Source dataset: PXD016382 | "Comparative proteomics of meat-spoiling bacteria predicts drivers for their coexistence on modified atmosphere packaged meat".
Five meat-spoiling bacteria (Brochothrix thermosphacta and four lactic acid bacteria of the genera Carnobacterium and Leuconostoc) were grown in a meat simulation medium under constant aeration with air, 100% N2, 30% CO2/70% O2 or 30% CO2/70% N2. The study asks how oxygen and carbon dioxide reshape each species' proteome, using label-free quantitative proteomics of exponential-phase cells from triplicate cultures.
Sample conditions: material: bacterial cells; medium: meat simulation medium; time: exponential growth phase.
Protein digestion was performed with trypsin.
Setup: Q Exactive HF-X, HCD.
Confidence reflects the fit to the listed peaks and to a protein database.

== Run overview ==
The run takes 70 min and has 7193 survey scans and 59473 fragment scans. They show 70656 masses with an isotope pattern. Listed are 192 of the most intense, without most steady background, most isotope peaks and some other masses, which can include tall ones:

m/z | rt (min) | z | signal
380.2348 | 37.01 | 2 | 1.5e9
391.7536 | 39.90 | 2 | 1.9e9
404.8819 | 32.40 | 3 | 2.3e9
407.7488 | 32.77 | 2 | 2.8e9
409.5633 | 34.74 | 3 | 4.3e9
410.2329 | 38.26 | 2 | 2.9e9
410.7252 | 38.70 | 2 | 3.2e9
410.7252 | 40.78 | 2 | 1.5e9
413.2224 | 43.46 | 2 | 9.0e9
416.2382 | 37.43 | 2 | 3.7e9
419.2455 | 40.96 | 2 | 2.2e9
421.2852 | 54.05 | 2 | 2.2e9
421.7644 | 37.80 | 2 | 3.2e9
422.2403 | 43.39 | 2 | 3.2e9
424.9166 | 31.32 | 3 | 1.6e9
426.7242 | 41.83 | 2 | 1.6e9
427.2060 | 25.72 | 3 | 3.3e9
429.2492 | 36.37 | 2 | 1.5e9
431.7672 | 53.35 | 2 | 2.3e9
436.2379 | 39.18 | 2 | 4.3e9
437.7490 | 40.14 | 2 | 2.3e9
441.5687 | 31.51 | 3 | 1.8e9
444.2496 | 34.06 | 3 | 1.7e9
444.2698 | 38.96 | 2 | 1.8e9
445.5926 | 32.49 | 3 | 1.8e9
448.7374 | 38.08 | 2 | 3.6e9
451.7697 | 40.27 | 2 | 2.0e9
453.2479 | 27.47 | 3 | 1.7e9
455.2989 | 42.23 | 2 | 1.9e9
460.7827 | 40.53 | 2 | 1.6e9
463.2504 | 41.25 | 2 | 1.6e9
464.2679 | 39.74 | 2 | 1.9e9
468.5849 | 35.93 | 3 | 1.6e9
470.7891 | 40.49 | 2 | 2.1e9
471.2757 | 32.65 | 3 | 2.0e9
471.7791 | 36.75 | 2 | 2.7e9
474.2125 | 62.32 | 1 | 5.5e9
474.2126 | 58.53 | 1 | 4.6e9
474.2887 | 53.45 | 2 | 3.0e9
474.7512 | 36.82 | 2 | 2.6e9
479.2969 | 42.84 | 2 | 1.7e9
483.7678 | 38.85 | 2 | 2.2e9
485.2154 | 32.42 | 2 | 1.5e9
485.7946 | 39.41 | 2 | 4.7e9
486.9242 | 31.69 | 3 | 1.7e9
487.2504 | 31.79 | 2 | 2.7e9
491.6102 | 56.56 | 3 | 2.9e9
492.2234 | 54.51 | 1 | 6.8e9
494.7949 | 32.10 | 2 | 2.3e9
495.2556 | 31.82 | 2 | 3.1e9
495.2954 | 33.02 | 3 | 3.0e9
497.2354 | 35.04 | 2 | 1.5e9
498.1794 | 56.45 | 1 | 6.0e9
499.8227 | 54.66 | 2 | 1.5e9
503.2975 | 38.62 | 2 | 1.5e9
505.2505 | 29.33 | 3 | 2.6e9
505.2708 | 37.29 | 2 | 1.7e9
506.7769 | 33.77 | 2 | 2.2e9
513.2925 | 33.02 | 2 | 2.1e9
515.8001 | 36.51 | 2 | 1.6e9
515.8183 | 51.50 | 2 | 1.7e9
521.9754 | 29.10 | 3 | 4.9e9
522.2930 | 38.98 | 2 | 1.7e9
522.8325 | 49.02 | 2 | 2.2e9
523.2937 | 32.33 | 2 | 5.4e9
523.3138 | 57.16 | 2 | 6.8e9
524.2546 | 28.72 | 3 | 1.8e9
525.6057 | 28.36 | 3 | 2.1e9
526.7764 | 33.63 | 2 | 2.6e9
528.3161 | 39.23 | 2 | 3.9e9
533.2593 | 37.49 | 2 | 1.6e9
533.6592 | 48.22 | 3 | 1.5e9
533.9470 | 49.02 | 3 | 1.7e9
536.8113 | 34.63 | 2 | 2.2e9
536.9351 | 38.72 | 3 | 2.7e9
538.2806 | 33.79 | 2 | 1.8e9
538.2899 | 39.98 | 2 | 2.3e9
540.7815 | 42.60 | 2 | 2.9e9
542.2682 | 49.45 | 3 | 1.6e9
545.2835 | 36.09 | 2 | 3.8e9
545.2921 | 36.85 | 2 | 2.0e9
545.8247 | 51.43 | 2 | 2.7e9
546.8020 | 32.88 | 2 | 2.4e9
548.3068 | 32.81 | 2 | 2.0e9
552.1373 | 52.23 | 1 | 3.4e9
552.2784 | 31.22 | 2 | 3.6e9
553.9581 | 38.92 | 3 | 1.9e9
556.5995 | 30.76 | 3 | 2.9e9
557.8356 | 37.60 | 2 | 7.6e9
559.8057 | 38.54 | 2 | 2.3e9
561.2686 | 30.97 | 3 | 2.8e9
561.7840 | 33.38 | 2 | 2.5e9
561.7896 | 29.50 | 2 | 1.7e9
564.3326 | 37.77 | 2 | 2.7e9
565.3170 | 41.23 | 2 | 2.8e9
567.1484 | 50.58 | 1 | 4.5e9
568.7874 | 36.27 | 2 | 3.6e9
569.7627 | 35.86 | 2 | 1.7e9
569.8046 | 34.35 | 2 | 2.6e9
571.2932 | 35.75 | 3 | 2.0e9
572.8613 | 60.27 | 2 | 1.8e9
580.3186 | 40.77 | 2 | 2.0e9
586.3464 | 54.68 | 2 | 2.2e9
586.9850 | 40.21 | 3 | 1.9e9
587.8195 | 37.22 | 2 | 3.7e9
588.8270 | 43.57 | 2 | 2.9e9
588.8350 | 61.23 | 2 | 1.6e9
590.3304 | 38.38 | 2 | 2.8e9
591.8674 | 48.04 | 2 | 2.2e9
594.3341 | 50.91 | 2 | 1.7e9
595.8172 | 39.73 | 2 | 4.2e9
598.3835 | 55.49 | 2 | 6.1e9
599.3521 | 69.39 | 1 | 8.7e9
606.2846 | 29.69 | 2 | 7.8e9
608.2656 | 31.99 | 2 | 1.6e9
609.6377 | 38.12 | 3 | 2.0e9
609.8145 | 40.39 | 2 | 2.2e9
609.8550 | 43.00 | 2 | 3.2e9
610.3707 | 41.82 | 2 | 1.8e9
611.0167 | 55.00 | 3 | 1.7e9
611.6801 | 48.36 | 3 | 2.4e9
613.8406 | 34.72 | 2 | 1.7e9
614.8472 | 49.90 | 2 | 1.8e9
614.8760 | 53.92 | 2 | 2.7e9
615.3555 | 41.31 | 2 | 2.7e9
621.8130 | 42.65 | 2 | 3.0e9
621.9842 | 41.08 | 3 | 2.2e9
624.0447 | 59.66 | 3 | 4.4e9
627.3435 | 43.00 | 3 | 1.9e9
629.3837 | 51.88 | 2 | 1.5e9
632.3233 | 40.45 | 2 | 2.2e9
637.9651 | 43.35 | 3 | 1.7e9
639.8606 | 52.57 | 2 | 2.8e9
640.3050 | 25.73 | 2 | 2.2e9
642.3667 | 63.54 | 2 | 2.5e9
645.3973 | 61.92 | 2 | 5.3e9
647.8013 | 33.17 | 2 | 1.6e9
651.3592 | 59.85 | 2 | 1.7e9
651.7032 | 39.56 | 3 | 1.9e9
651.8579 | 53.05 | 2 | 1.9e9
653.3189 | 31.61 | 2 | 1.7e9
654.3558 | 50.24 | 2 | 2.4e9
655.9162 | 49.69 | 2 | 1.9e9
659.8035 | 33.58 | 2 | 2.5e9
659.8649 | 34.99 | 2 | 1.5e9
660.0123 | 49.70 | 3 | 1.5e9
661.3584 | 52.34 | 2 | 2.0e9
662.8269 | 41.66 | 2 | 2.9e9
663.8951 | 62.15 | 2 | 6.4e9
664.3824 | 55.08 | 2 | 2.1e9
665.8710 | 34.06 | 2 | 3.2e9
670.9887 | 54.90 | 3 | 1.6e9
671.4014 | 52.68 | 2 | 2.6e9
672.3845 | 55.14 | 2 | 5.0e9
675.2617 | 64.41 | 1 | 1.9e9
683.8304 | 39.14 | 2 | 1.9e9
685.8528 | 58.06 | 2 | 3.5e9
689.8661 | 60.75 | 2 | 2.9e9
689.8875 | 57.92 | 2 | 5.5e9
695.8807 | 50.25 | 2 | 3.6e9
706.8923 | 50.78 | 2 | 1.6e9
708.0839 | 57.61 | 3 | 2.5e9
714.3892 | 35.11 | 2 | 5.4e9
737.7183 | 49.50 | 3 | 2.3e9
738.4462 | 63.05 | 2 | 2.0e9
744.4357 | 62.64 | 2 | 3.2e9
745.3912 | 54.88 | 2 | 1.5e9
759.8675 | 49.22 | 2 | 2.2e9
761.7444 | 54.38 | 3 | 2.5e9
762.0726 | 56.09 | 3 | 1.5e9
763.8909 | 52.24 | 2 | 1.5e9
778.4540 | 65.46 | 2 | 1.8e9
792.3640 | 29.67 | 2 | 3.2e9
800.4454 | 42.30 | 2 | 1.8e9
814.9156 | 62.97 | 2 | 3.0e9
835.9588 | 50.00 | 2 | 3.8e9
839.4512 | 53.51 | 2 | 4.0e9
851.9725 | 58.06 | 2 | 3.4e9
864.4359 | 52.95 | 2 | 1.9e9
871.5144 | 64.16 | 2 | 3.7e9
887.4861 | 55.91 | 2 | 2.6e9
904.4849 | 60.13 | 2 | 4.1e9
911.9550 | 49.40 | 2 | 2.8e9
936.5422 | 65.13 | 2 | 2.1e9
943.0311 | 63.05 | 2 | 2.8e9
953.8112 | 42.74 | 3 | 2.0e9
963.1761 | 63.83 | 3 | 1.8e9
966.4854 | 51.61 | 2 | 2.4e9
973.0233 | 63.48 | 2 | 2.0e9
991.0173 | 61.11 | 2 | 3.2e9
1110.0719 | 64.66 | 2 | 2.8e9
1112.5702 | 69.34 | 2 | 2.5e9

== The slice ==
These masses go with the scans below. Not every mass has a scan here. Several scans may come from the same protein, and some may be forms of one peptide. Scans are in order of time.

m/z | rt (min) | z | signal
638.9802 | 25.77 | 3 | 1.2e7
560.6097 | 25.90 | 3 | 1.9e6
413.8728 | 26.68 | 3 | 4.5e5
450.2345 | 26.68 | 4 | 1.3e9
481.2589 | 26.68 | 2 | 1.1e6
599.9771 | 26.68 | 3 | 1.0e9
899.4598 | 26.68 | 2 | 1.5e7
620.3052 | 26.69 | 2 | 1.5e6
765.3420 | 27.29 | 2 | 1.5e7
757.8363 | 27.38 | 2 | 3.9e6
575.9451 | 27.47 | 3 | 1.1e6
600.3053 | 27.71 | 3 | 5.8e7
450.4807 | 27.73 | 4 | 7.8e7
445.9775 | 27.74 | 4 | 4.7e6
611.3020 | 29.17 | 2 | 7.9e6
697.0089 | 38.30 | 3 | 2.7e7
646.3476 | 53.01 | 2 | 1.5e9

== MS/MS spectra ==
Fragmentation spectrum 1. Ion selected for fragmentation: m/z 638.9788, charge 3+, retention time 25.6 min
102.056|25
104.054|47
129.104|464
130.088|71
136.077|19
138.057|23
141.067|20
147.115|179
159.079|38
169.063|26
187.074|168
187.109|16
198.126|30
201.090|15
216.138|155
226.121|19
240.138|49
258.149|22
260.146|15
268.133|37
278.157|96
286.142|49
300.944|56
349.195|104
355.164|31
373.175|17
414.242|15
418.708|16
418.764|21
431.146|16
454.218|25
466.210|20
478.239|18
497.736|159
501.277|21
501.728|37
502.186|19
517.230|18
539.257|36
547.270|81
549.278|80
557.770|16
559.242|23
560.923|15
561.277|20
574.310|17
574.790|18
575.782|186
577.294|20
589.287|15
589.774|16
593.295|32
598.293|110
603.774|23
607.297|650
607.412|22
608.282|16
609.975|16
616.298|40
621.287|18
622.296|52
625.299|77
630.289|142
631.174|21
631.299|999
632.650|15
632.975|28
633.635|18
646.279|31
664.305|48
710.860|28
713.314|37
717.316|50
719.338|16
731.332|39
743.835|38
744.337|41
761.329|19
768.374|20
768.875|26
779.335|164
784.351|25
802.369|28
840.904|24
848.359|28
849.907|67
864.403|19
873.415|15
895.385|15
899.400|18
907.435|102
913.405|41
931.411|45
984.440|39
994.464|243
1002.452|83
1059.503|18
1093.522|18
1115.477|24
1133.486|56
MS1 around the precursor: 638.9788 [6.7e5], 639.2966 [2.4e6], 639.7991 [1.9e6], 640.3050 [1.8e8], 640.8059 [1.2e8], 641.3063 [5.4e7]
Peptide candidates:
1) GELKSENKEYQENMSK picked at isotope +1 [70%]
Ions assigned:
| m/z | ion |
|---|---|
| 147.115 | y1+ +K |
| 608.282 | y5+ |
| 899.400 | y7+ +YQ |
| 743.835 | y12++ |
| 187.074 | b2+ +GE |
| 258.149 | b5++ +LKS |
| 840.904 | b14++ |
| 129.104 | y1-H2O+ |
| 130.088 | y1-NH3+ |
| 216.138 | y2-H2O+ |
| 169.063 | b2-H2O+ |
| 159.079 | a2+ |
| 632.650 | parent-H2O+++ |
| 632.975 | parent-NH3+++ |
| 102.056 | E immonium |
| 104.054 | M immonium |
| 136.077 | Y immonium |
| 744.337 | y12++ iso1 |

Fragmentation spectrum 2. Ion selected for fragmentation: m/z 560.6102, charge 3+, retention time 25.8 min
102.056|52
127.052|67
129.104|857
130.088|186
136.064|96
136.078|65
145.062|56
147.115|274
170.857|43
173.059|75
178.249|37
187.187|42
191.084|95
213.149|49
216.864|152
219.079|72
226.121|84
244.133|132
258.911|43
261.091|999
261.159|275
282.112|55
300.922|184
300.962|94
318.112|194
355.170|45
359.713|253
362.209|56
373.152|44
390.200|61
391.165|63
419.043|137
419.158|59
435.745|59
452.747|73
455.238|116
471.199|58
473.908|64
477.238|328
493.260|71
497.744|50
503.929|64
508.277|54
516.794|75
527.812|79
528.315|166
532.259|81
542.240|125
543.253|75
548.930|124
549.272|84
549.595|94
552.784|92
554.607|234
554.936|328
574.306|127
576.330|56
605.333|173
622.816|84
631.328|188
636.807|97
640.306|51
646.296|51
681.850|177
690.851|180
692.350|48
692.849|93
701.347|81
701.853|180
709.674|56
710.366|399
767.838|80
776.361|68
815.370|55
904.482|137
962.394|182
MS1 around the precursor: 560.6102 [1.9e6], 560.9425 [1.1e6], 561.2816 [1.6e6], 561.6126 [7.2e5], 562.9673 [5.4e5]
Peptide candidates:
1) YD(-h2o)GTNDKGELKSENK [65%]
2) YD(-h2o)GTNDKGEIKSENK [25%]
These differ only by I and L, which have the same mass.
Ions assigned, assuming the first:
| m/z | ion |
|---|---|
| 147.115 | y1+ +K |
| 261.159 | y2+ +N |
| 390.200 | y3+ +E |
| 477.238 | y4+ +S |
| 605.333 | y5+ +K |
| 359.713 | y6++ +L |
| 904.482 | y8+ +GE |
| 452.747 | y8++ |
| 516.794 | y9++ +K |
| 574.306 | y10++ +D |
| 631.328 | y11++ +N |
| 681.850 | y12++ +T |
| 710.366 | y13++ +G |
| 261.091 | b2+ +YD(-h2o) |
| 318.112 | b3+ +G |
| 419.158 | b4+ +T |
| 962.394 | b9+ |
| 129.104 | y1-H2O+ |
| 130.088 | y1-NH3+ |
| 244.133 | y2-NH3+ |
| 508.277 | y9-NH3++ |
| 622.816 | y11-NH3++ |
| 701.853 | y13-NH3++ |
| 636.807 | b12-H2O++ |
| 391.165 | a4+ |
| 554.607 | parent-H2O+++ |
| 554.936 | parent-NH3+++ |
| 102.056 | E immonium |
| 136.078 | Y immonium |

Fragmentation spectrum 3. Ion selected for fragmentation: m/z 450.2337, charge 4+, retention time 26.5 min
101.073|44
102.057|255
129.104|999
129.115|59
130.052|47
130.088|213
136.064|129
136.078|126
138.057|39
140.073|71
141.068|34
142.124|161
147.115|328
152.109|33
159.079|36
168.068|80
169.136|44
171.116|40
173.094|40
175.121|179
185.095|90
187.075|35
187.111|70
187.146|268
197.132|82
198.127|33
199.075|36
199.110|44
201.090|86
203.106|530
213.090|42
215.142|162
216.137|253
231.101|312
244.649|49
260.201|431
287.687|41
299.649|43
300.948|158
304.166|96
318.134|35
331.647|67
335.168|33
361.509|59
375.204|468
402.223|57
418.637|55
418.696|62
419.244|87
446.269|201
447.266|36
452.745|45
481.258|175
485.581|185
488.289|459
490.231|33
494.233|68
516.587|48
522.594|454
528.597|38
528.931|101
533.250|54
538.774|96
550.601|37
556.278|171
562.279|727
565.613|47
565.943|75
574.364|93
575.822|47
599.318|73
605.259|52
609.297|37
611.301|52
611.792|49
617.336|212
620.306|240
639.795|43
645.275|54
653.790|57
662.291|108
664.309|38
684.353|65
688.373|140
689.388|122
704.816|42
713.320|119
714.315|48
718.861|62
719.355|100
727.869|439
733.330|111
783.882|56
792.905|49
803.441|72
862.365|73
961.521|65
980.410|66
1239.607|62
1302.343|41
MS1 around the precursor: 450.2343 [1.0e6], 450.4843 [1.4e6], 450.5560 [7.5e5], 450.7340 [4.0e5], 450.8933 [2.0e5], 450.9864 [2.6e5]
Peptide candidates:
1) ITESKYDGTNDKGELK [99%]
Ions assigned:
| m/z | ion |
|---|---|
| 147.115 | y1+ +K |
| 260.201 | y2+ +L |
| 446.269 | y4+ +GE |
| 574.364 | y5+ +K |
| 287.687 | y5++ |
| 689.388 | y6+ +D |
| 803.441 | y7+ +N |
| 402.223 | y7++ |
| 452.745 | y8++ +T |
| 961.521 | y9+ +G |
| 481.258 | y9++ |
| 538.774 | y10++ +D |
| 1239.607 | y11+ +Y |
| 620.306 | y11++ |
| 684.353 | y12++ +K |
| 727.869 | y13++ +S |
| 485.581 | y13+++ |
| 528.597 | y14+++ +E |
| 562.279 | y15+++ +T |
| 215.142 | b2+ +IT |
| 129.104 | y1-H2O+ |
| 130.088 | y1-NH3+ |
| 611.301 | y11-H2O++ |
| 611.792 | y11-NH3++ |
| 718.861 | y13-H2O++ |
| 719.355 | y13-NH3++ |
| 783.882 | y14-NH3++ |
| 197.132 | b2-H2O+ |
| 187.146 | a2+ |
| 318.134 | internal-TES |
| 494.233 | internal-SKYD |
| 102.057 | E immonium |
| 136.078 | Y immonium |

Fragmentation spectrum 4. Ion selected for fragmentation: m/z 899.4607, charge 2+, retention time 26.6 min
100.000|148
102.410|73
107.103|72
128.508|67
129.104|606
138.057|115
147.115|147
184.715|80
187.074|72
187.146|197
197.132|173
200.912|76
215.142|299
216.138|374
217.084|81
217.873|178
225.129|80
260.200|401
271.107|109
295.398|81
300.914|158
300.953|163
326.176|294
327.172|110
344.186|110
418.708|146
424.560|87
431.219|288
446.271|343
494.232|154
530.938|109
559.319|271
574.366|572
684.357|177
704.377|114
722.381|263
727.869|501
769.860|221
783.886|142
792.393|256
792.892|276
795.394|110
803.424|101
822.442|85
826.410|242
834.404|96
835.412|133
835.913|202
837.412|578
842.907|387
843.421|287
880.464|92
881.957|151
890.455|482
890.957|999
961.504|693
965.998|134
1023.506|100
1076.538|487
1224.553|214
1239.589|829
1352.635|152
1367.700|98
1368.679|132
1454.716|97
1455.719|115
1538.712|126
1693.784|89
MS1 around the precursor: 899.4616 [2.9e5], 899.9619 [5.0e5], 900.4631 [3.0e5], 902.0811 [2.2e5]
The same neutral mass as scan 3, in a different charge state and at about the same time. The peaks in common include scan 3's y2+, y4+, y5+, y7+, y9+, y11+, y12++ and y13++.
Peptide candidates:
1) ITESKYDGTNDKGELK [99%]
Ions assigned:
| m/z | ion |
|---|---|
| 147.115 | y1+ +K |
| 260.200 | y2+ +L |
| 446.271 | y4+ +GE |
| 574.366 | y5+ +K |
| 803.424 | y7+ +ND |
| 961.504 | y9+ +GT |
| 1076.538 | y10+ +D |
| 1239.589 | y11+ +Y |
| 1367.700 | y12+ +K |
| 684.357 | y12++ |
| 1454.716 | y13+ +S |
| 727.869 | y13++ |
| 792.393 | y14++ +E |
| 842.907 | y15++ +T |
| 215.142 | b2+ +IT |
| 344.186 | b3+ +E |
| 431.219 | b4+ +S |
| 559.319 | b5+ +K |
| 722.381 | b6+ +Y |
| 837.412 | b7+ +D |
| 1224.553 | b11+ |
| 1352.635 | b12+ +K |
| 1538.712 | b14+ +GE |
| 769.860 | b14++ |
| 826.410 | b15++ +L |
| 129.104 | y1-H2O+ |
| 783.886 | y14-NH3++ |
| 834.404 | y15-NH3++ |
| 197.132 | b2-H2O+ |
| 326.176 | b3-H2O+ |
| 704.377 | b6-H2O+ |
| 187.146 | a2+ |
| 890.455 | parent-H2O++ |
| 890.957 | parent-NH3++ |
| 187.074 | internal-GE |
| 216.138 | internal-SK |
| 217.084 | internal-ES |
| 494.232 | internal-SKYD |
| 792.892 | y14++ iso1 |
| 1455.719 | y13+ iso1 |

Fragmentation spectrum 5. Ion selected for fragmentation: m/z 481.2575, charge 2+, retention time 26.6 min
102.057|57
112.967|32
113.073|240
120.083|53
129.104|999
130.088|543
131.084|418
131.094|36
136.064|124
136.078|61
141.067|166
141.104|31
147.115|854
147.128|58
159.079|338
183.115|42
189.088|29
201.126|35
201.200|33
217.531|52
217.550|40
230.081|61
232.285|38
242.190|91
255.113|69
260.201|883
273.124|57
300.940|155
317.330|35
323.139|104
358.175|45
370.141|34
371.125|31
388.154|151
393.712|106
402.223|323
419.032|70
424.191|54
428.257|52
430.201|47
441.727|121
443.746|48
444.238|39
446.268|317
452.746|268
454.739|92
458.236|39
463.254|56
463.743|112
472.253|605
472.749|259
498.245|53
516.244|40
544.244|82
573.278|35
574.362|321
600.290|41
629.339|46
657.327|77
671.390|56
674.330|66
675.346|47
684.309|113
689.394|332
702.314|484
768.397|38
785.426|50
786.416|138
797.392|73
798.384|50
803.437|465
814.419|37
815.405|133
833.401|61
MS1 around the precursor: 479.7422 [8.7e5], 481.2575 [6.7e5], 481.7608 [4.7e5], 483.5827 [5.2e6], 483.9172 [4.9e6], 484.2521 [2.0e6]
Relative to scan 3, this peptide measures about 836.41 Da lighter. The two peak together, so the shorter may have broken off the longer in the ion source. Recurring here: that scan's y1+, y2+, y4+, y5+, y6+, y7+, y7++ and y8++.
Peptide candidates:
1) GTNDKGELK [70%]
2) GTNDKGEIK [30%]
These differ only by I and L, which have the same mass.
Ions assigned, assuming the first:
| m/z | ion |
|---|---|
| 147.115 | y1+ +K |
| 260.201 | y2+ +L |
| 446.268 | y4+ +GE |
| 574.362 | y5+ +K |
| 689.394 | y6+ +D |
| 803.437 | y7+ +N |
| 402.223 | y7++ |
| 452.746 | y8++ +T |
| 159.079 | b2+ +GT |
| 273.124 | b3+ +N |
| 388.154 | b4+ +D |
| 516.244 | b5+ +K |
| 573.278 | b6+ +G |
| 702.314 | b7+ +E |
| 815.405 | b8+ +L |
| 129.104 | y1-H2O+ |
| 130.088 | y1-NH3+ |
| 242.190 | y2-H2O+ |
| 428.257 | y4-H2O+ |
| 671.390 | y6-H2O+ |
| 785.426 | y7-H2O+ |
| 786.416 | y7-NH3+ |
| 393.712 | y7-NH3++ |
| 443.746 | y8-H2O++ |
| 444.238 | y8-NH3++ |
| 141.067 | b2-H2O+ |
| 255.113 | b3-H2O+ |
| 370.141 | b4-H2O+ |
| 371.125 | b4-NH3+ |
| 684.309 | b7-H2O+ |
| 797.392 | b8-H2O+ |
| 798.384 | b8-NH3+ |
| 131.084 | a2+ |
| 472.253 | parent-H2O++ |
| 472.749 | parent-NH3++ |
| 230.081 | internal-ND |
| 358.175 | internal-NDK |
| 430.201 | internal-DKGE |
| 102.057 | E immonium |
| 131.094 | y1-NH3+ iso1 |

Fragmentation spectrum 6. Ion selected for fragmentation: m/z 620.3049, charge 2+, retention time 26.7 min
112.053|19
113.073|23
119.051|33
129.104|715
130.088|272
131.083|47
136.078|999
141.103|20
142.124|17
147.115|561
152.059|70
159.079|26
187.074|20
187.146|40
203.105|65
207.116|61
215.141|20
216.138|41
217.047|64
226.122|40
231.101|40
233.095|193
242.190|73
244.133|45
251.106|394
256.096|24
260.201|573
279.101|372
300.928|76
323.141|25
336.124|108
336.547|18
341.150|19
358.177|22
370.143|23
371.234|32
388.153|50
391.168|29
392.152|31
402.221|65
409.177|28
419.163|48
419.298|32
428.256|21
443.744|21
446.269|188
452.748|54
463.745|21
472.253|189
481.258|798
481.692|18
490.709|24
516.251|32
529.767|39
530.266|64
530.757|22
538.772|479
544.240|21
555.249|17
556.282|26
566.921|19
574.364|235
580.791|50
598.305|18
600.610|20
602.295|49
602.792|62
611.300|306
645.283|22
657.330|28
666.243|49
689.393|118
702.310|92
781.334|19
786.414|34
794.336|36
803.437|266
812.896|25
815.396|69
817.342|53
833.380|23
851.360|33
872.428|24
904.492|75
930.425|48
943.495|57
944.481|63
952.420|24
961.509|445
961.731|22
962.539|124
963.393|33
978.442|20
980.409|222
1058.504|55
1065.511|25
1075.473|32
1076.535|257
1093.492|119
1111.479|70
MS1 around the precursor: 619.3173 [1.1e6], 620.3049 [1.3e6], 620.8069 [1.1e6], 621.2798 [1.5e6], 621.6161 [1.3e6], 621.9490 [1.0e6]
Against scan 3, this peptide measures about 558.31 Da lighter. Shared peaks include scan 3's y5+, y6+, y7+, y7++, y8++, y9+, y9++ and y10++.
Peptide candidates:
1) YDGTNDKGELK [85%]
2) YDGTNDKGEIK [15%]
These differ only by I and L, which have the same mass.
Ions assigned, assuming the first:
| m/z | ion |
|---|---|
| 147.115 | y1+ +K |
| 260.201 | y2+ +L |
| 446.269 | y4+ +GE |
| 574.364 | y5+ +K |
| 689.393 | y6+ +D |
| 803.437 | y7+ +N |
| 402.221 | y7++ |
| 904.492 | y8+ +T |
| 452.748 | y8++ |
| 961.509 | y9+ +G |
| 481.258 | y9++ |
| 1076.535 | y10+ +D |
| 538.772 | y10++ |
| 279.101 | b2+ +YD |
| 336.124 | b3+ +G |
| 666.243 | b6+ +TND |
| 794.336 | b7+ +K |
| 851.360 | b8+ +G |
| 980.409 | b9+ +E |
| 490.709 | b9++ |
| 1093.492 | b10+ +L |
| 129.104 | y1-H2O+ |
| 130.088 | y1-NH3+ |
| 242.190 | y2-H2O+ |
| 371.234 | y3-H2O+ |
| 428.256 | y4-H2O+ |
| 786.414 | y7-NH3+ |
| 443.744 | y8-H2O++ |
| 943.495 | y9-H2O+ |
| 944.481 | y9-NH3+ |
| 472.253 | y9-H2O++ |
| 529.767 | y10-H2O++ |
| 419.163 | b4-H2O+ |
| 251.106 | a2+ |
| 952.420 | a9+ |
| 611.300 | parent-H2O++ |
| 131.083 | internal-GT-CO |
| 159.079 | internal-GT |
| 187.074 | internal-GE |
| 216.138 | internal-DK-CO |
| 244.133 | internal-DK |
| 358.177 | internal-NDK |
| 388.153 | internal-DGTN |
| 136.078 | Y immonium |

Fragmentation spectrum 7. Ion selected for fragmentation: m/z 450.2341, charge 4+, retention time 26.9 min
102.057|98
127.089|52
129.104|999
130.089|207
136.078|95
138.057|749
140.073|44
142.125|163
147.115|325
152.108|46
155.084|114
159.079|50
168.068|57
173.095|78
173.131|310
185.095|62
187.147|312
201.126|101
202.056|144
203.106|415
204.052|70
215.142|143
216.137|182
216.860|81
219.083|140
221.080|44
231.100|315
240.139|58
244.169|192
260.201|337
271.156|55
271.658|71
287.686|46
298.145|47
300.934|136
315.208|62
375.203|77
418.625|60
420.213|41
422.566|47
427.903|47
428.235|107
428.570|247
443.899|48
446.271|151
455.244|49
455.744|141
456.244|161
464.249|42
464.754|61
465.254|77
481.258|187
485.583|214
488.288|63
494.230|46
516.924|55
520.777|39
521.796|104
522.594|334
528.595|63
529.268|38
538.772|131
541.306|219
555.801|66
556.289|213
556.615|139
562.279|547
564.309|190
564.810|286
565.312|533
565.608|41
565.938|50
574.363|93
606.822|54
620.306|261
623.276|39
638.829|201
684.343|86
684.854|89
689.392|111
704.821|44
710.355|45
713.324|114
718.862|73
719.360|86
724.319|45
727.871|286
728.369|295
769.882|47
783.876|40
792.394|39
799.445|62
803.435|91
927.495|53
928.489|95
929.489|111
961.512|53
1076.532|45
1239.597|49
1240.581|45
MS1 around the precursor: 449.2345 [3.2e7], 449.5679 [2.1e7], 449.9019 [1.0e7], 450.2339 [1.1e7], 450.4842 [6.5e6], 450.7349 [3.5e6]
The same neutral mass as scan 4, at another charge and at about the same time. Shared peaks include that scan's y4+, y5+, y7+, y9+, y10+, y11+, y13++ and y14++.
Peptide candidates:
1) ITESKYDGTNDKGELK [99%]
Ions assigned:
| m/z | ion |
|---|---|
| 147.115 | y1+ +K |
| 260.201 | y2+ +L |
| 446.271 | y4+ +GE |
| 574.363 | y5+ +K |
| 287.686 | y5++ |
| 689.392 | y6+ +D |
| 803.435 | y7+ +N |
| 961.512 | y9+ +GT |
| 481.258 | y9++ |
| 1076.532 | y10+ +D |
| 538.772 | y10++ |
| 1239.597 | y11+ +Y |
| 620.306 | y11++ |
| 727.871 | y13++ +SK |
| 485.583 | y13+++ |
| 792.394 | y14++ +E |
| 528.595 | y14+++ |
| 562.279 | y15+++ +T |
| 215.142 | b2+ +IT |
| 129.104 | y1-H2O+ |
| 130.089 | y1-NH3+ |
| 718.862 | y13-H2O++ |
| 719.360 | y13-NH3++ |
| 783.876 | y14-NH3++ |
| 541.306 | b5-H2O+ |
| 271.156 | b5-H2O++ |
| 187.147 | a2+ |
| 494.230 | internal-SKYD |
| 102.057 | E immonium |
| 136.078 | Y immonium |
| 728.369 | y13++ iso1 |

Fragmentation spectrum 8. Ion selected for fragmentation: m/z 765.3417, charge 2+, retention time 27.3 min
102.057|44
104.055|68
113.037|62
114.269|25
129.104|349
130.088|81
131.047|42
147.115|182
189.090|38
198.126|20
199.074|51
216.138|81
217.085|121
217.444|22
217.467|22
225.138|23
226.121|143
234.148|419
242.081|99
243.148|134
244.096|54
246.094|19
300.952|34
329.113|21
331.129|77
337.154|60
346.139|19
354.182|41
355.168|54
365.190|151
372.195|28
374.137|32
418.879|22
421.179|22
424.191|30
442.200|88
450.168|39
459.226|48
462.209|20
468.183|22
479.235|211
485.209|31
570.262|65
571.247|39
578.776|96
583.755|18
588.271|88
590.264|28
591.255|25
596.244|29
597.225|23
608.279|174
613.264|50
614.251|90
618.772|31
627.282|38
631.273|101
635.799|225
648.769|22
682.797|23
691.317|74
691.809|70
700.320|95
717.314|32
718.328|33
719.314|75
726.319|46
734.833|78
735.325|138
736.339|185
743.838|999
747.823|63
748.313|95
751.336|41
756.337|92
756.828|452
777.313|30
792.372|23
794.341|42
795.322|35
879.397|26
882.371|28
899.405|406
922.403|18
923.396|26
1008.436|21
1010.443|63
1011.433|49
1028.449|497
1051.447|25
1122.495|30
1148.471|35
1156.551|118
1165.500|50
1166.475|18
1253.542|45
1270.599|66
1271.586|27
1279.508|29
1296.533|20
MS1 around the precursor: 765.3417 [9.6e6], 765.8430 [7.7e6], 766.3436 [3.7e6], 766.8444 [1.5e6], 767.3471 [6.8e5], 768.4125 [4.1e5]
Peptide candidates:
1) (carb)-SENKEYQENMSK [90%]
Ions assigned:
| m/z | ion |
|---|---|
| 147.115 | y1+ +K |
| 234.148 | y2+ +S |
| 365.190 | y3+ +M |
| 479.235 | y4+ +N |
| 608.279 | y5+ +E |
| 736.339 | y6+ +Q |
| 899.405 | y7+ +Y |
| 1028.449 | y8+ +E |
| 1156.551 | y9+ +K |
| 578.776 | y9++ |
| 1270.599 | y10+ +N |
| 635.799 | y10++ |
| 700.320 | y11++ +E |
| 131.047 | b1+ +(carb)-S |
| 374.137 | b3+ +EN |
| 631.273 | b5+ +KE |
| 794.341 | b6+ +Y |
| 922.403 | b7+ +Q |
| 1051.447 | b8+ +E |
| 1165.500 | b9+ +N |
| 1296.533 | b10+ +M |
| 648.769 | b10++ |
| 129.104 | y1-H2O+ |
| 130.088 | y1-NH3+ |
| 216.138 | y2-H2O+ |
| 462.209 | y4-NH3+ |
| 590.264 | y5-H2O+ |
| 591.255 | y5-NH3+ |
| 718.328 | y6-H2O+ |
| 719.314 | y6-NH3+ |
| 882.371 | y7-NH3+ |
| 1010.443 | y8-H2O+ |
| 570.262 | y9-NH3++ |
| 627.282 | y10-NH3++ |
| 691.317 | y11-H2O++ |
| 691.809 | y11-NH3++ |
| 242.081 | b2-H2O+ |
| 485.209 | b4-NH3+ |
| 613.264 | b5-H2O+ |
| 614.251 | b5-NH3+ |
| 777.313 | b6-NH3+ |
| 1148.471 | b9-NH3+ |
| 1279.508 | b10-NH3+ |
| 346.139 | a3+ |
| 756.337 | parent-H2O++ |
| 756.828 | parent-NH3++ |
| 243.148 | internal-NK |
| 244.096 | internal-EN |
| 246.094 | internal-NM |
| 354.182 | internal-ENK-H2O |
| 372.195 | internal-ENK |
| 421.179 | internal-EYQ |
| 102.057 | E immonium |
| 104.055 | M immonium |

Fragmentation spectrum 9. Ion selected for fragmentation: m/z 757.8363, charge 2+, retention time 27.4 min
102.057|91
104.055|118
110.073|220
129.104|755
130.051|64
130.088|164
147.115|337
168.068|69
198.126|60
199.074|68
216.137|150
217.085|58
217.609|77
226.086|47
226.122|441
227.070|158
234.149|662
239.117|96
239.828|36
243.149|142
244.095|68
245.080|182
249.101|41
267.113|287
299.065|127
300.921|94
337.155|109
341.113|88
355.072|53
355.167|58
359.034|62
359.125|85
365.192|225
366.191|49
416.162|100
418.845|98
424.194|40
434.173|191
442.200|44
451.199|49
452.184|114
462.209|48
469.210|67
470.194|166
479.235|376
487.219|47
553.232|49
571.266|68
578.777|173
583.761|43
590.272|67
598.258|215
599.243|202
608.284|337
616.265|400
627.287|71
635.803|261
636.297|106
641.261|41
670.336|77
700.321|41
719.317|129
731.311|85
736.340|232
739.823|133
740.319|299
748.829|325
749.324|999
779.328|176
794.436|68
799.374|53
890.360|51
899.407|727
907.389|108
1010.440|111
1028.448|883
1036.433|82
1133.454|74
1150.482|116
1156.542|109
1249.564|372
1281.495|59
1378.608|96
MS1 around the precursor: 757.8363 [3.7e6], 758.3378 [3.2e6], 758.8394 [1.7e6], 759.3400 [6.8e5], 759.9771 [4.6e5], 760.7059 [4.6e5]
Compared with scan 8, this peptide measures about 15.01 Da lighter. Recurring here: that scan's y5+, y6+, y7+, y8+, y9+, y9++, y10++ and y11++. Moved by the same mass: that scan's b3+ to 359.125, b5+ to 616.265, b6+ to 779.328, b7+ to 907.389, b8+ to 1036.433.
Peptide candidates:
1) (fo)-SENKEYQENMSK [90%]
Ions assigned:
| m/z | ion |
|---|---|
| 147.115 | y1+ +K |
| 234.149 | y2+ +S |
| 365.192 | y3+ +M |
| 479.235 | y4+ +N |
| 608.284 | y5+ +E |
| 736.340 | y6+ +Q |
| 899.407 | y7+ +Y |
| 1028.448 | y8+ +E |
| 1156.542 | y9+ +K |
| 578.777 | y9++ |
| 635.803 | y10++ +N |
| 700.321 | y11++ +E |
| 245.080 | b2+ +(fo)-SE |
| 359.125 | b3+ +N |
| 487.219 | b4+ +K |
| 616.265 | b5+ +E |
| 779.328 | b6+ +Y |
| 907.389 | b7+ +Q |
| 1036.433 | b8+ +E |
| 1150.482 | b9+ +N |
| 641.261 | b10++ +M |
| 129.104 | y1-H2O+ |
| 130.088 | y1-NH3+ |
| 216.137 | y2-H2O+ |
| 462.209 | y4-NH3+ |
| 590.272 | y5-H2O+ |
| 719.317 | y6-NH3+ |
| 1010.440 | y8-H2O+ |
| 627.287 | y10-NH3++ |
| 227.070 | b2-H2O+ |
| 341.113 | b3-H2O+ |
| 469.210 | b4-H2O+ |
| 470.194 | b4-NH3+ |
| 598.258 | b5-H2O+ |
| 599.243 | b5-NH3+ |
| 890.360 | b7-NH3+ |
| 1133.454 | b9-NH3+ |
| 217.085 | a2+ |
| 748.829 | parent-H2O++ |
| 749.324 | parent-NH3++ |
| 226.086 | internal-EN-H2O |
| 243.149 | internal-NK |
| 244.095 | internal-EN |
| 102.057 | E immonium |
| 104.055 | M immonium |

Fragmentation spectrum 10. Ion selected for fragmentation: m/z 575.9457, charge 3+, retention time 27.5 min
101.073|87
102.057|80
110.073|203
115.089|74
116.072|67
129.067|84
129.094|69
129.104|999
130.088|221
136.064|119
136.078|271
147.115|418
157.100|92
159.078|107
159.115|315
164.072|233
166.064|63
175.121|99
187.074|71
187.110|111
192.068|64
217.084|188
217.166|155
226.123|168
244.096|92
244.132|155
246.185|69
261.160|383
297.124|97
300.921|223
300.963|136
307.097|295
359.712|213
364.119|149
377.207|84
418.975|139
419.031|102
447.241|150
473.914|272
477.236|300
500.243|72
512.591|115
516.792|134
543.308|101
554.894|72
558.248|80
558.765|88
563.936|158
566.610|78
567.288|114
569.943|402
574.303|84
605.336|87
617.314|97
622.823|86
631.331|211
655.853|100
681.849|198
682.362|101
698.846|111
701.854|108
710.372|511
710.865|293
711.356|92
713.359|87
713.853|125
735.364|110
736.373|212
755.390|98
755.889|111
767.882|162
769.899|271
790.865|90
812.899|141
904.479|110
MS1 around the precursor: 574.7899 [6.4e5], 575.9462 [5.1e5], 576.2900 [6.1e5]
Peptide candidates:
1) (fo)-YDGTNDKGELKSENK [65%]
2) (fo)-YDGTNDKGEIKSENK [25%]
These differ only by I and L, which have the same mass.
Ions assigned, assuming the first:
| m/z | ion |
|---|---|
| 147.115 | y1+ +K |
| 261.160 | y2+ +N |
| 477.236 | y4+ +SE |
| 605.336 | y5+ +K |
| 359.712 | y6++ +L |
| 904.479 | y8+ +GE |
| 516.792 | y9++ +K |
| 574.303 | y10++ +D |
| 631.331 | y11++ +N |
| 681.849 | y12++ +T |
| 710.372 | y13++ +G |
| 473.914 | y13+++ |
| 767.882 | y14++ +D |
| 192.068 | b1+ +(fo)-Y |
| 307.097 | b2+ +D |
| 364.119 | b3+ +G |
| 129.104 | y1-H2O+ |
| 130.088 | y1-NH3+ |
| 244.132 | y2-NH3+ |
| 622.823 | y11-NH3++ |
| 701.854 | y13-NH3++ |
| 164.072 | a1+ |
| 569.943 | parent-H2O+++ |
| 102.057 | E immonium |
| 136.078 | Y immonium |

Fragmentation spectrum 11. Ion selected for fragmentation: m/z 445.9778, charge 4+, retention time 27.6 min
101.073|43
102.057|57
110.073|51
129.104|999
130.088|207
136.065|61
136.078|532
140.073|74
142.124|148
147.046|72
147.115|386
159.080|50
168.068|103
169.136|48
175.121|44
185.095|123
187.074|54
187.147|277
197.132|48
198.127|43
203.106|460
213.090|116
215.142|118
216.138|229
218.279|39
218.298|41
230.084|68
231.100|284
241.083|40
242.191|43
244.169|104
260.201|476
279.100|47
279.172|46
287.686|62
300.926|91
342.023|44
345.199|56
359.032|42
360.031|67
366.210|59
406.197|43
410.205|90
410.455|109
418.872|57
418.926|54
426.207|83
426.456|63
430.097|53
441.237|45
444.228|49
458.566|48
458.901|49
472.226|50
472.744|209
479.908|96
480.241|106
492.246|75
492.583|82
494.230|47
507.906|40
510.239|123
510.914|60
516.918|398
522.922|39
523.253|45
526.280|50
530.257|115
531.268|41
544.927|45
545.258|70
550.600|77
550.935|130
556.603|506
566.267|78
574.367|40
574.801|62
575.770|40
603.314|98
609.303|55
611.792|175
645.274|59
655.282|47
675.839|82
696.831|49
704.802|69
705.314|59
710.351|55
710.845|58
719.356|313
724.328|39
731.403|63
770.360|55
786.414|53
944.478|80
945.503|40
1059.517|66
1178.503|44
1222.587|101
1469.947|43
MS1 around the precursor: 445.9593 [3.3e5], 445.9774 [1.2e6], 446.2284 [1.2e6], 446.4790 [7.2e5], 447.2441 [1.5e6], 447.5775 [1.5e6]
Relative to scan 3, the neutral mass is about 17.02 Da lighter. Shared peaks include scan 3's b2+, y1+, y2+, y5+ and y5++. Moved by the same mass, divided by the ion's charge: that scan's y7+ to 786.414, y8++ to 444.228, y9+ to 944.478, y9++ to 472.744, y10++ to 530.257.
Peptide candidates:
1) ITESKYDGTN(-nh3)DKGELK [75%]
Ions assigned:
| m/z | ion |
|---|---|
| 147.115 | y1+ +K |
| 260.201 | y2+ +L |
| 574.367 | y5+ +KGE |
| 287.686 | y5++ |
| 345.199 | y6++ +D |
| 786.414 | y7+ +N(-nh3) |
| 444.228 | y8++ +T |
| 944.478 | y9+ +G |
| 472.744 | y9++ |
| 1059.517 | y10+ +D |
| 530.257 | y10++ |
| 1222.587 | y11+ +Y |
| 611.792 | y11++ |
| 675.839 | y12++ +K |
| 719.356 | y13++ +S |
| 479.908 | y13+++ |
| 522.922 | y14+++ +E |
| 556.603 | y15+++ +T |
| 215.142 | b2+ +IT |
| 696.831 | b13++ |
| 507.906 | b14+++ +E |
| 129.104 | y1-H2O+ |
| 130.088 | y1-NH3+ |
| 242.191 | y2-H2O+ |
| 279.172 | y5-NH3++ |
| 710.351 | y13-H2O++ |
| 710.845 | y13-NH3++ |
| 197.132 | b2-H2O+ |
| 410.205 | b7-H2O++ |
| 187.147 | a2+ |
| 494.230 | internal-SKYD |
| 102.057 | E immonium |
| 136.078 | Y immonium |
| 480.241 | y13+++ iso1 |
| 523.253 | y14+++ iso1 |

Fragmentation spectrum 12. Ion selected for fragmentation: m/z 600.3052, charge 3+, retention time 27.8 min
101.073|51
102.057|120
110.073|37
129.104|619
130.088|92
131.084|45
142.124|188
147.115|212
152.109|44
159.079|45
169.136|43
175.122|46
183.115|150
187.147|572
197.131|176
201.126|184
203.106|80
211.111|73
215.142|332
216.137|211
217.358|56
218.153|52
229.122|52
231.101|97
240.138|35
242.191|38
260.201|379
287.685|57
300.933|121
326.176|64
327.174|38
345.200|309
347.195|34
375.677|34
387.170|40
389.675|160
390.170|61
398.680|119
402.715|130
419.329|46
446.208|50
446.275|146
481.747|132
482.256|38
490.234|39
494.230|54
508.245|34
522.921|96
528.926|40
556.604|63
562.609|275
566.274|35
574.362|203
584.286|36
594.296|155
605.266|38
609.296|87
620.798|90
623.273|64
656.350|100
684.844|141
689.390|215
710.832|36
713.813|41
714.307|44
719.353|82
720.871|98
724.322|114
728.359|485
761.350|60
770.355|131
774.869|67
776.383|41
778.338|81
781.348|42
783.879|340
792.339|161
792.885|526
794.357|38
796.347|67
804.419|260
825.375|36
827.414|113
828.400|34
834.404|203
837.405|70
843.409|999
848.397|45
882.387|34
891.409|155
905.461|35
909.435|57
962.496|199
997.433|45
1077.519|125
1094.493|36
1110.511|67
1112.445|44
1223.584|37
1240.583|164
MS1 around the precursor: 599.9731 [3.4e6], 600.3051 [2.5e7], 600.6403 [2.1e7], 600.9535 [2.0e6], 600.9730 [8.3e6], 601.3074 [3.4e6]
Against scan 7, this peptide measures about 0.99 Da heavier. The peaks in common include scan 7's b2+, y1+, y2+, y5+, y5++ and y6+. Moved by the same mass, divided by the ion's charge: that scan's y7+ to 804.419, y9+ to 962.496, y9++ to 481.747, y10+ to 1077.519, y11+ to 1240.583.
Peptide candidates:
1) ITESKYDGTN(deam)DKGELK [99%]
Ions assigned:
| m/z | ion |
|---|---|
| 147.115 | y1+ +K |
| 260.201 | y2+ +L |
| 574.362 | y5+ +KGE |
| 287.685 | y5++ |
| 689.390 | y6+ +D |
| 345.200 | y6++ |
| 804.419 | y7+ +N(deam) |
| 402.715 | y7++ |
| 905.461 | y8+ +T |
| 962.496 | y9+ +G |
| 481.747 | y9++ |
| 1077.519 | y10+ +D |
| 1240.583 | y11+ +Y |
| 620.798 | y11++ |
| 684.844 | y12++ +K |
| 728.359 | y13++ +S |
| 792.885 | y14++ +E |
| 528.926 | y14+++ |
| 843.409 | y15++ +T |
| 562.609 | y15+++ |
| 215.142 | b2+ +IT |
| 837.405 | b7+ |
| 1110.511 | b10+ +GTN(deam) |
| 770.355 | b14++ |
| 129.104 | y1-H2O+ |
| 130.088 | y1-NH3+ |
| 242.191 | y2-H2O+ |
| 719.353 | y13-H2O++ |
| 783.879 | y14-H2O++ |
| 834.404 | y15-H2O++ |
| 197.131 | b2-H2O+ |
| 326.176 | b3-H2O+ |
| 761.350 | b14-H2O++ |
| 187.147 | a2+ |
| 594.296 | parent-H2O+++ |
| 131.084 | internal-GT-CO |
| 159.079 | internal-GT |
| 203.106 | internal-TE-CO |
| 216.137 | internal-SK |
| 231.101 | internal-TE |
| 494.230 | internal-SKYD |
| 508.245 | internal-ESKY |
| 102.057 | E immonium |

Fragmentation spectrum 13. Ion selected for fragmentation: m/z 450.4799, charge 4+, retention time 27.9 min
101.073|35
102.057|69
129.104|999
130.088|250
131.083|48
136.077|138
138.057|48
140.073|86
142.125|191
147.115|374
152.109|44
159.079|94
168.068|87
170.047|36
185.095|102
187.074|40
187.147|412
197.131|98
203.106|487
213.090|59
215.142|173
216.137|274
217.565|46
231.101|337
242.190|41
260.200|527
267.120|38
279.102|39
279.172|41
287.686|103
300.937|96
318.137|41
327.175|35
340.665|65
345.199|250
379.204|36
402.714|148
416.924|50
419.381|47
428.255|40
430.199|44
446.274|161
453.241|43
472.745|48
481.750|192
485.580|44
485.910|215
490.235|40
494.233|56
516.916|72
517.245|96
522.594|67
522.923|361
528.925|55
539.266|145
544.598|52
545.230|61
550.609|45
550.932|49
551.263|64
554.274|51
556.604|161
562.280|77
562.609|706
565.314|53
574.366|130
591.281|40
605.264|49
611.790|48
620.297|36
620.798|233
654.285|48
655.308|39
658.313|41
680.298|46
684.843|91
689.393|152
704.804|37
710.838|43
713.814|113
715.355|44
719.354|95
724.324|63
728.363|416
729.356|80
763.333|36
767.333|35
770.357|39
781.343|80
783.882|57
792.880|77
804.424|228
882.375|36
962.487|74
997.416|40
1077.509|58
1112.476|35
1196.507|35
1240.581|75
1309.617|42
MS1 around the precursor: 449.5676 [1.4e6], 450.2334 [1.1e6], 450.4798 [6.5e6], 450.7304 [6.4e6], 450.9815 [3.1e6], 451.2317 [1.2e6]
The same neutral mass as scan 12, at another charge and at about the same time. Shared peaks include scan 12's y10+, y11+, y11++, y12++, y13++, y14++, y14+++ and y15+++.
Peptide candidates:
1) ITESKYDGTN(deam)DKGELK [99%]
Ions assigned:
| m/z | ion |
|---|---|
| 147.115 | y1+ +K |
| 260.200 | y2+ +L |
| 574.366 | y5+ +KGE |
| 287.686 | y5++ |
| 689.393 | y6+ +D |
| 345.199 | y6++ |
| 804.424 | y7+ +N(deam) |
| 402.714 | y7++ |
| 453.241 | y8++ +T |
| 962.487 | y9+ +G |
| 481.750 | y9++ |
| 1077.509 | y10+ +D |
| 539.266 | y10++ |
| 1240.581 | y11+ +Y |
| 620.798 | y11++ |
| 684.843 | y12++ +K |
| 728.363 | y13++ +S |
| 485.910 | y13+++ |
| 792.880 | y14++ +E |
| 528.925 | y14+++ |
| 562.609 | y15+++ +T |
| 215.142 | b2+ +IT |
| 770.357 | b14++ |
| 129.104 | y1-H2O+ |
| 130.088 | y1-NH3+ |
| 242.190 | y2-H2O+ |
| 428.255 | y4-H2O+ |
| 279.172 | y5-NH3++ |
| 472.745 | y9-H2O++ |
| 611.790 | y11-H2O++ |
| 719.354 | y13-H2O++ |
| 783.882 | y14-H2O++ |
| 197.131 | b2-H2O+ |
| 187.147 | a2+ |
| 131.083 | internal-GT-CO |
| 159.079 | internal-GT |
| 187.074 | internal-GE |
| 203.106 | internal-TE-CO |
| 213.090 | internal-TE-H2O |
| 216.137 | internal-SK |
| 231.101 | internal-TE |
| 279.102 | internal-YD |
| 318.137 | internal-TES |
| 379.204 | internal-SKY |
| 430.199 | internal-DKGE |
| 494.233 | internal-SKYD |
| 102.057 | E immonium |
| 136.077 | Y immonium |

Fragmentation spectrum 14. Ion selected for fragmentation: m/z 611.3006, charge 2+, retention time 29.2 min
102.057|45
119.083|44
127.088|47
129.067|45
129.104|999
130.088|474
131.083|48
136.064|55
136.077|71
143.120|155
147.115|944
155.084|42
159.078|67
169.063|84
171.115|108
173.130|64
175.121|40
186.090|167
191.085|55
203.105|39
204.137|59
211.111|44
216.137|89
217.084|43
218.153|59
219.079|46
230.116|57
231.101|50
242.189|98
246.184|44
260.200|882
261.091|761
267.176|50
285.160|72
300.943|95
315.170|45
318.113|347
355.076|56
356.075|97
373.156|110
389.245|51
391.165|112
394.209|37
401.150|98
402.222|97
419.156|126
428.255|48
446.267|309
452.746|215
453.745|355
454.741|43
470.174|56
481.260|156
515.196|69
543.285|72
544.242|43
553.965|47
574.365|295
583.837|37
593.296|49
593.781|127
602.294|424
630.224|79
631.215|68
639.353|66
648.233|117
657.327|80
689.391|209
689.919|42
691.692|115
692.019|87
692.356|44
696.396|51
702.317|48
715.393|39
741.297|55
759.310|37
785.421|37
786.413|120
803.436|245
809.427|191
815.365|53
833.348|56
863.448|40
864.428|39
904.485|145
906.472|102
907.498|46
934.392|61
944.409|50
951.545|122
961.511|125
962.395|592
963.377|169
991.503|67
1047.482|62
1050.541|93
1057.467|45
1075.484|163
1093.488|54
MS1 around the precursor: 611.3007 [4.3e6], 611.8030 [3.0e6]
Compared with scan 6, the neutral mass is about 18.01 Da lighter. Recurring here: scan 6's y5+, y6+, y7+, y7++, y8+, y8++, y9+ and y9++. Shifted by that mass: that scan's b2+ to 261.091, b3+ to 318.113, b6+ to 648.233, b8+ to 833.348, b9+ to 962.395.
Peptide candidates:
1) YD(-h2o)GTNDKGELK [60%]
2) YD(-h2o)GTNDKGEIK [25%]
These differ only by I and L, which have the same mass.
Ions assigned, assuming the first:
| m/z | ion |
|---|---|
| 147.115 | y1+ +K |
| 260.200 | y2+ +L |
| 389.245 | y3+ +E |
| 446.267 | y4+ +G |
| 574.365 | y5+ +K |
| 689.391 | y6+ +D |
| 803.436 | y7+ +N |
| 402.222 | y7++ |
| 904.485 | y8+ +T |
| 452.746 | y8++ |
| 961.511 | y9+ +G |
| 481.260 | y9++ |
| 261.091 | b2+ +YD(-h2o) |
| 318.113 | b3+ +G |
| 648.233 | b6+ +TND |
| 833.348 | b8+ +KG |
| 962.395 | b9+ +E |
| 1075.484 | b10+ +L |
| 129.104 | y1-H2O+ |
| 130.088 | y1-NH3+ |
| 242.189 | y2-H2O+ |
| 428.255 | y4-H2O+ |
| 785.421 | y7-H2O+ |
| 786.413 | y7-NH3+ |
| 401.150 | b4-H2O+ |
| 515.196 | b5-H2O+ |
| 630.224 | b6-H2O+ |
| 759.310 | b7-NH3+ |
| 1057.467 | b10-H2O+ |
| 1047.482 | a10+ |
| 602.294 | parent-H2O++ |
| 131.083 | internal-GT-CO |
| 159.078 | internal-GT |
| 315.170 | internal-KGE |
| 102.057 | E immonium |
| 136.077 | Y immonium |

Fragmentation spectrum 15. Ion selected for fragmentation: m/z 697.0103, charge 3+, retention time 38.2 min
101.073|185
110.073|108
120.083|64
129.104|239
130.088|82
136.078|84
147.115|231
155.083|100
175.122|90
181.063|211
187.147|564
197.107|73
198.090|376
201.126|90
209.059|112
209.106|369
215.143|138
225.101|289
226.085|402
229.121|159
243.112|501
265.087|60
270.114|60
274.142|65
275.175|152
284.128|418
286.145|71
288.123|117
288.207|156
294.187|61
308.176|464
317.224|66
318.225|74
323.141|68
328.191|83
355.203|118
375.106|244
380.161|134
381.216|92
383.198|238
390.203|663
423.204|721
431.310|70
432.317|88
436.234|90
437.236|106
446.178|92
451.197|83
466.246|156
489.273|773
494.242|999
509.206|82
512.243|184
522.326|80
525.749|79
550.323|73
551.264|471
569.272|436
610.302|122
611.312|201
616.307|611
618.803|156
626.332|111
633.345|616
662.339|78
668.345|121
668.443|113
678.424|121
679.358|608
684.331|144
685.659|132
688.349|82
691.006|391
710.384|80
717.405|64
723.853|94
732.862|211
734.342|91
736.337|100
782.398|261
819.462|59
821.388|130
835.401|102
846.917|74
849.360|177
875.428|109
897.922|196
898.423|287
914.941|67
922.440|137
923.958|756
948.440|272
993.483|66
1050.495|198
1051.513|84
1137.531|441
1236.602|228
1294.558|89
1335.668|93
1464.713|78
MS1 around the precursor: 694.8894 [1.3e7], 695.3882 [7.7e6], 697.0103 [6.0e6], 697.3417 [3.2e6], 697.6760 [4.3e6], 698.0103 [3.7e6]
Peptide candidates:
1) QNPGEVEVVSGATHSSESFK [99%]
Ions assigned:
| m/z | ion |
|---|---|
| 147.115 | y1+ +K |
| 294.187 | y2+ +F |
| 381.216 | y3+ +S |
| 684.331 | y6+ +SSE |
| 821.388 | y7+ +H |
| 922.440 | y8+ +T |
| 993.483 | y9+ +A |
| 1050.495 | y10+ +G |
| 525.749 | y10++ |
| 1137.531 | y11+ +S |
| 569.272 | y11++ |
| 1236.602 | y12+ +V |
| 618.803 | y12++ |
| 1335.668 | y13+ +V |
| 668.345 | y13++ |
| 1464.713 | y14+ +E |
| 732.862 | y14++ |
| 782.398 | y15++ +V |
| 846.917 | y16++ +E |
| 875.428 | y17++ +G |
| 923.958 | y18++ +P |
| 616.307 | y18+++ |
| 243.112 | b2+ +QN |
| 898.423 | b18++ |
| 129.104 | y1-H2O+ |
| 130.088 | y1-NH3+ |
| 723.853 | y14-H2O++ |
| 914.941 | y18-H2O++ |
| 225.101 | b2-H2O+ |
| 226.085 | b2-NH3+ |
| 323.141 | b3-NH3+ |
| 380.161 | b4-NH3+ |
| 509.206 | b5-NH3+ |
| 736.337 | b7-H2O+ |
| 835.401 | b8-H2O+ |
| 101.073 | a1+ |
| 691.006 | parent-H2O+++ |
| 284.128 | internal-PGE |
| 286.145 | internal-GEV |
| 328.191 | internal-VEV |
| 383.198 | internal-PGEV |
| 512.243 | internal-PGEVE |
| 611.312 | internal-PGEVEV |
| 110.073 | H immonium |
| 120.083 | F immonium |

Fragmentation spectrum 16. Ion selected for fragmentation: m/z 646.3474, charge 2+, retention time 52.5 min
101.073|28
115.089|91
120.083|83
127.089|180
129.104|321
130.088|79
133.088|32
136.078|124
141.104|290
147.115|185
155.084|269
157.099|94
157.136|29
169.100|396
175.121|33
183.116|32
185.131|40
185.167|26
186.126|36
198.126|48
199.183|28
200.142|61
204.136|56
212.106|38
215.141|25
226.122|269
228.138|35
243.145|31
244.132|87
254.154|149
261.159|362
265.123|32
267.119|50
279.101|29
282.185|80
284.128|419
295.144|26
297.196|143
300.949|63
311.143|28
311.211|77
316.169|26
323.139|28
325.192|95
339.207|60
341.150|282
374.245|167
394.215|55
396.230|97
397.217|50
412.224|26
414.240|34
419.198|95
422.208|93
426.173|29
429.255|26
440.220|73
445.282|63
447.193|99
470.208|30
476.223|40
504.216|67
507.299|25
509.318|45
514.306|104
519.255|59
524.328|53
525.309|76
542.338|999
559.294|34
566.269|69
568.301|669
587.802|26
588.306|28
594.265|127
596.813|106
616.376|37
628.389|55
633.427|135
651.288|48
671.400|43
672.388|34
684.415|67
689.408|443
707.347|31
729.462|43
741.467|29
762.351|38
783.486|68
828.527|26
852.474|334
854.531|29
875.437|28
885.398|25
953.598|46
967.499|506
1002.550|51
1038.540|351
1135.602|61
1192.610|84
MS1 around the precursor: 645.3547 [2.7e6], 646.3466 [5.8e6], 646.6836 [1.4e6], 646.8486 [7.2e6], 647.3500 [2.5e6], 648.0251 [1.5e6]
Peptide candidates:
1) VGPADYFPALNK [99%]
Ions assigned:
| m/z | ion |
|---|---|
| 147.115 | y1+ +K |
| 261.159 | y2+ +N |
| 374.245 | y3+ +L |
| 445.282 | y4+ +A |
| 542.338 | y5+ +P |
| 689.408 | y6+ +F |
| 852.474 | y7+ +Y |
| 967.499 | y8+ +D |
| 1038.540 | y9+ +A |
| 1135.602 | y10+ +P |
| 568.301 | y10++ |
| 1192.610 | y11+ +G |
| 596.813 | y11++ |
| 157.099 | b2+ +VG |
| 254.154 | b3+ +P |
| 325.192 | b4+ +A |
| 440.220 | b5+ +D |
| 130.088 | y1-NH3+ |
| 244.132 | y2-NH3+ |
| 525.309 | y5-NH3+ |
| 672.388 | y6-NH3+ |
| 559.294 | y10-H2O++ |
| 587.802 | y11-H2O++ |
| 422.208 | b5-H2O+ |
| 129.104 | a2+ |
| 297.196 | a4+ |
| 412.224 | a5+ |
| 127.089 | internal-GP-CO |
| 141.104 | internal-PA-CO |
| 155.084 | internal-GP |
| 157.136 | internal-AL-CO |
| 169.100 | internal-PA |
| 185.131 | internal-AL |
| 200.142 | internal-LN-CO |
| 226.122 | internal-GPA |
| 228.138 | internal-LN |
| 279.101 | internal-DY |
| 282.185 | internal-PAL |
| 284.128 | internal-PAD |
| 311.143 | internal-YF |
| 316.169 | internal-FPA |
| 341.150 | internal-GPAD |
| 396.230 | internal-PALN |
| 426.173 | internal-DYF |
| 429.255 | internal-FPAL |
| 447.193 | internal-PADY |
| 594.265 | internal-PADYF |
| 120.083 | F immonium |
| 136.078 | Y immonium |
| 588.306 | y11-H2O++ iso1 |

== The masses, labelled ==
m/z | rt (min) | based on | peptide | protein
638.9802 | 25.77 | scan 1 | GELKSENKEYQENMSK picked at isotope +1 (uncertain) | FMN-binding protein (A0AAW8RBX1), if the peptide is right
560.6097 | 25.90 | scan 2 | YD(-h2o)GTNDKGELKSENK (I or L uncertain) | FMN-binding protein (A0AAW8RBX1)
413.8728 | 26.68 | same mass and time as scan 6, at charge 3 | YDGTNDKGELK | FMN-binding protein (A0AAW8RBX1)
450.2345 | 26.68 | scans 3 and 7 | ITESKYDGTNDKGELK | FMN-binding protein (A0AAW8RBX1)
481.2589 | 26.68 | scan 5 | GTNDKGELK (I or L uncertain) | FMN-binding protein (A0AAW8RBX1)
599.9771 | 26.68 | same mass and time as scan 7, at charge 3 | ITESKYDGTNDKGELK | FMN-binding protein (A0AAW8RBX1)
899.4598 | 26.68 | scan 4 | ITESKYDGTNDKGELK | FMN-binding protein (A0AAW8RBX1)
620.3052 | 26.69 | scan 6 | YDGTNDKGELK | FMN-binding protein (A0AAW8RBX1)
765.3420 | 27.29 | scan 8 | (carb)-SENKEYQENMSK | FMN-binding protein (A0AAW8RBX1)
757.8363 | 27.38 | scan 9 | (fo)-SENKEYQENMSK | FMN-binding protein (A0AAW8RBX1)
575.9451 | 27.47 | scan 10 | (fo)-YDGTNDKGELKSENK (I or L uncertain) | FMN-binding protein (A0AAW8RBX1)
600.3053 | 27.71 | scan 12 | ITESKYDGTN(deam)DKGELK | FMN-binding protein (A0AAW8RBX1)
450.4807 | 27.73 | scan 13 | ITESKYDGTN(deam)DKGELK | FMN-binding protein (A0AAW8RBX1)
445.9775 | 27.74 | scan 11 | ITESKYDGTN(-nh3)DKGELK (uncertain) | FMN-binding protein (A0AAW8RBX1), if the peptide is right
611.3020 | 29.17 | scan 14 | YD(-h2o)GTNDKGELK (I or L uncertain) | FMN-binding protein (A0AAW8RBX1)
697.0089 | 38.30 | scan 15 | QNPGEVEVVSGATHSSESFK | FMN-binding protein (A0AAW8RBX1)
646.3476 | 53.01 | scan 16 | VGPADYFPALNK | FMN-binding protein (A0AAW8RBX1)

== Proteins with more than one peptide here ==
- Scans 2, 3, 4, 5, 6, 7, 8, 9, 10, 12, 13, 14, 15 and 16: 7 peptides of FMN-binding protein (MX635_08755, A0AAW8RBX1). These scans cover residues 215-242, 246-257 and 263-282 of its 311 residues. Scans 1 and 11 may belong here too.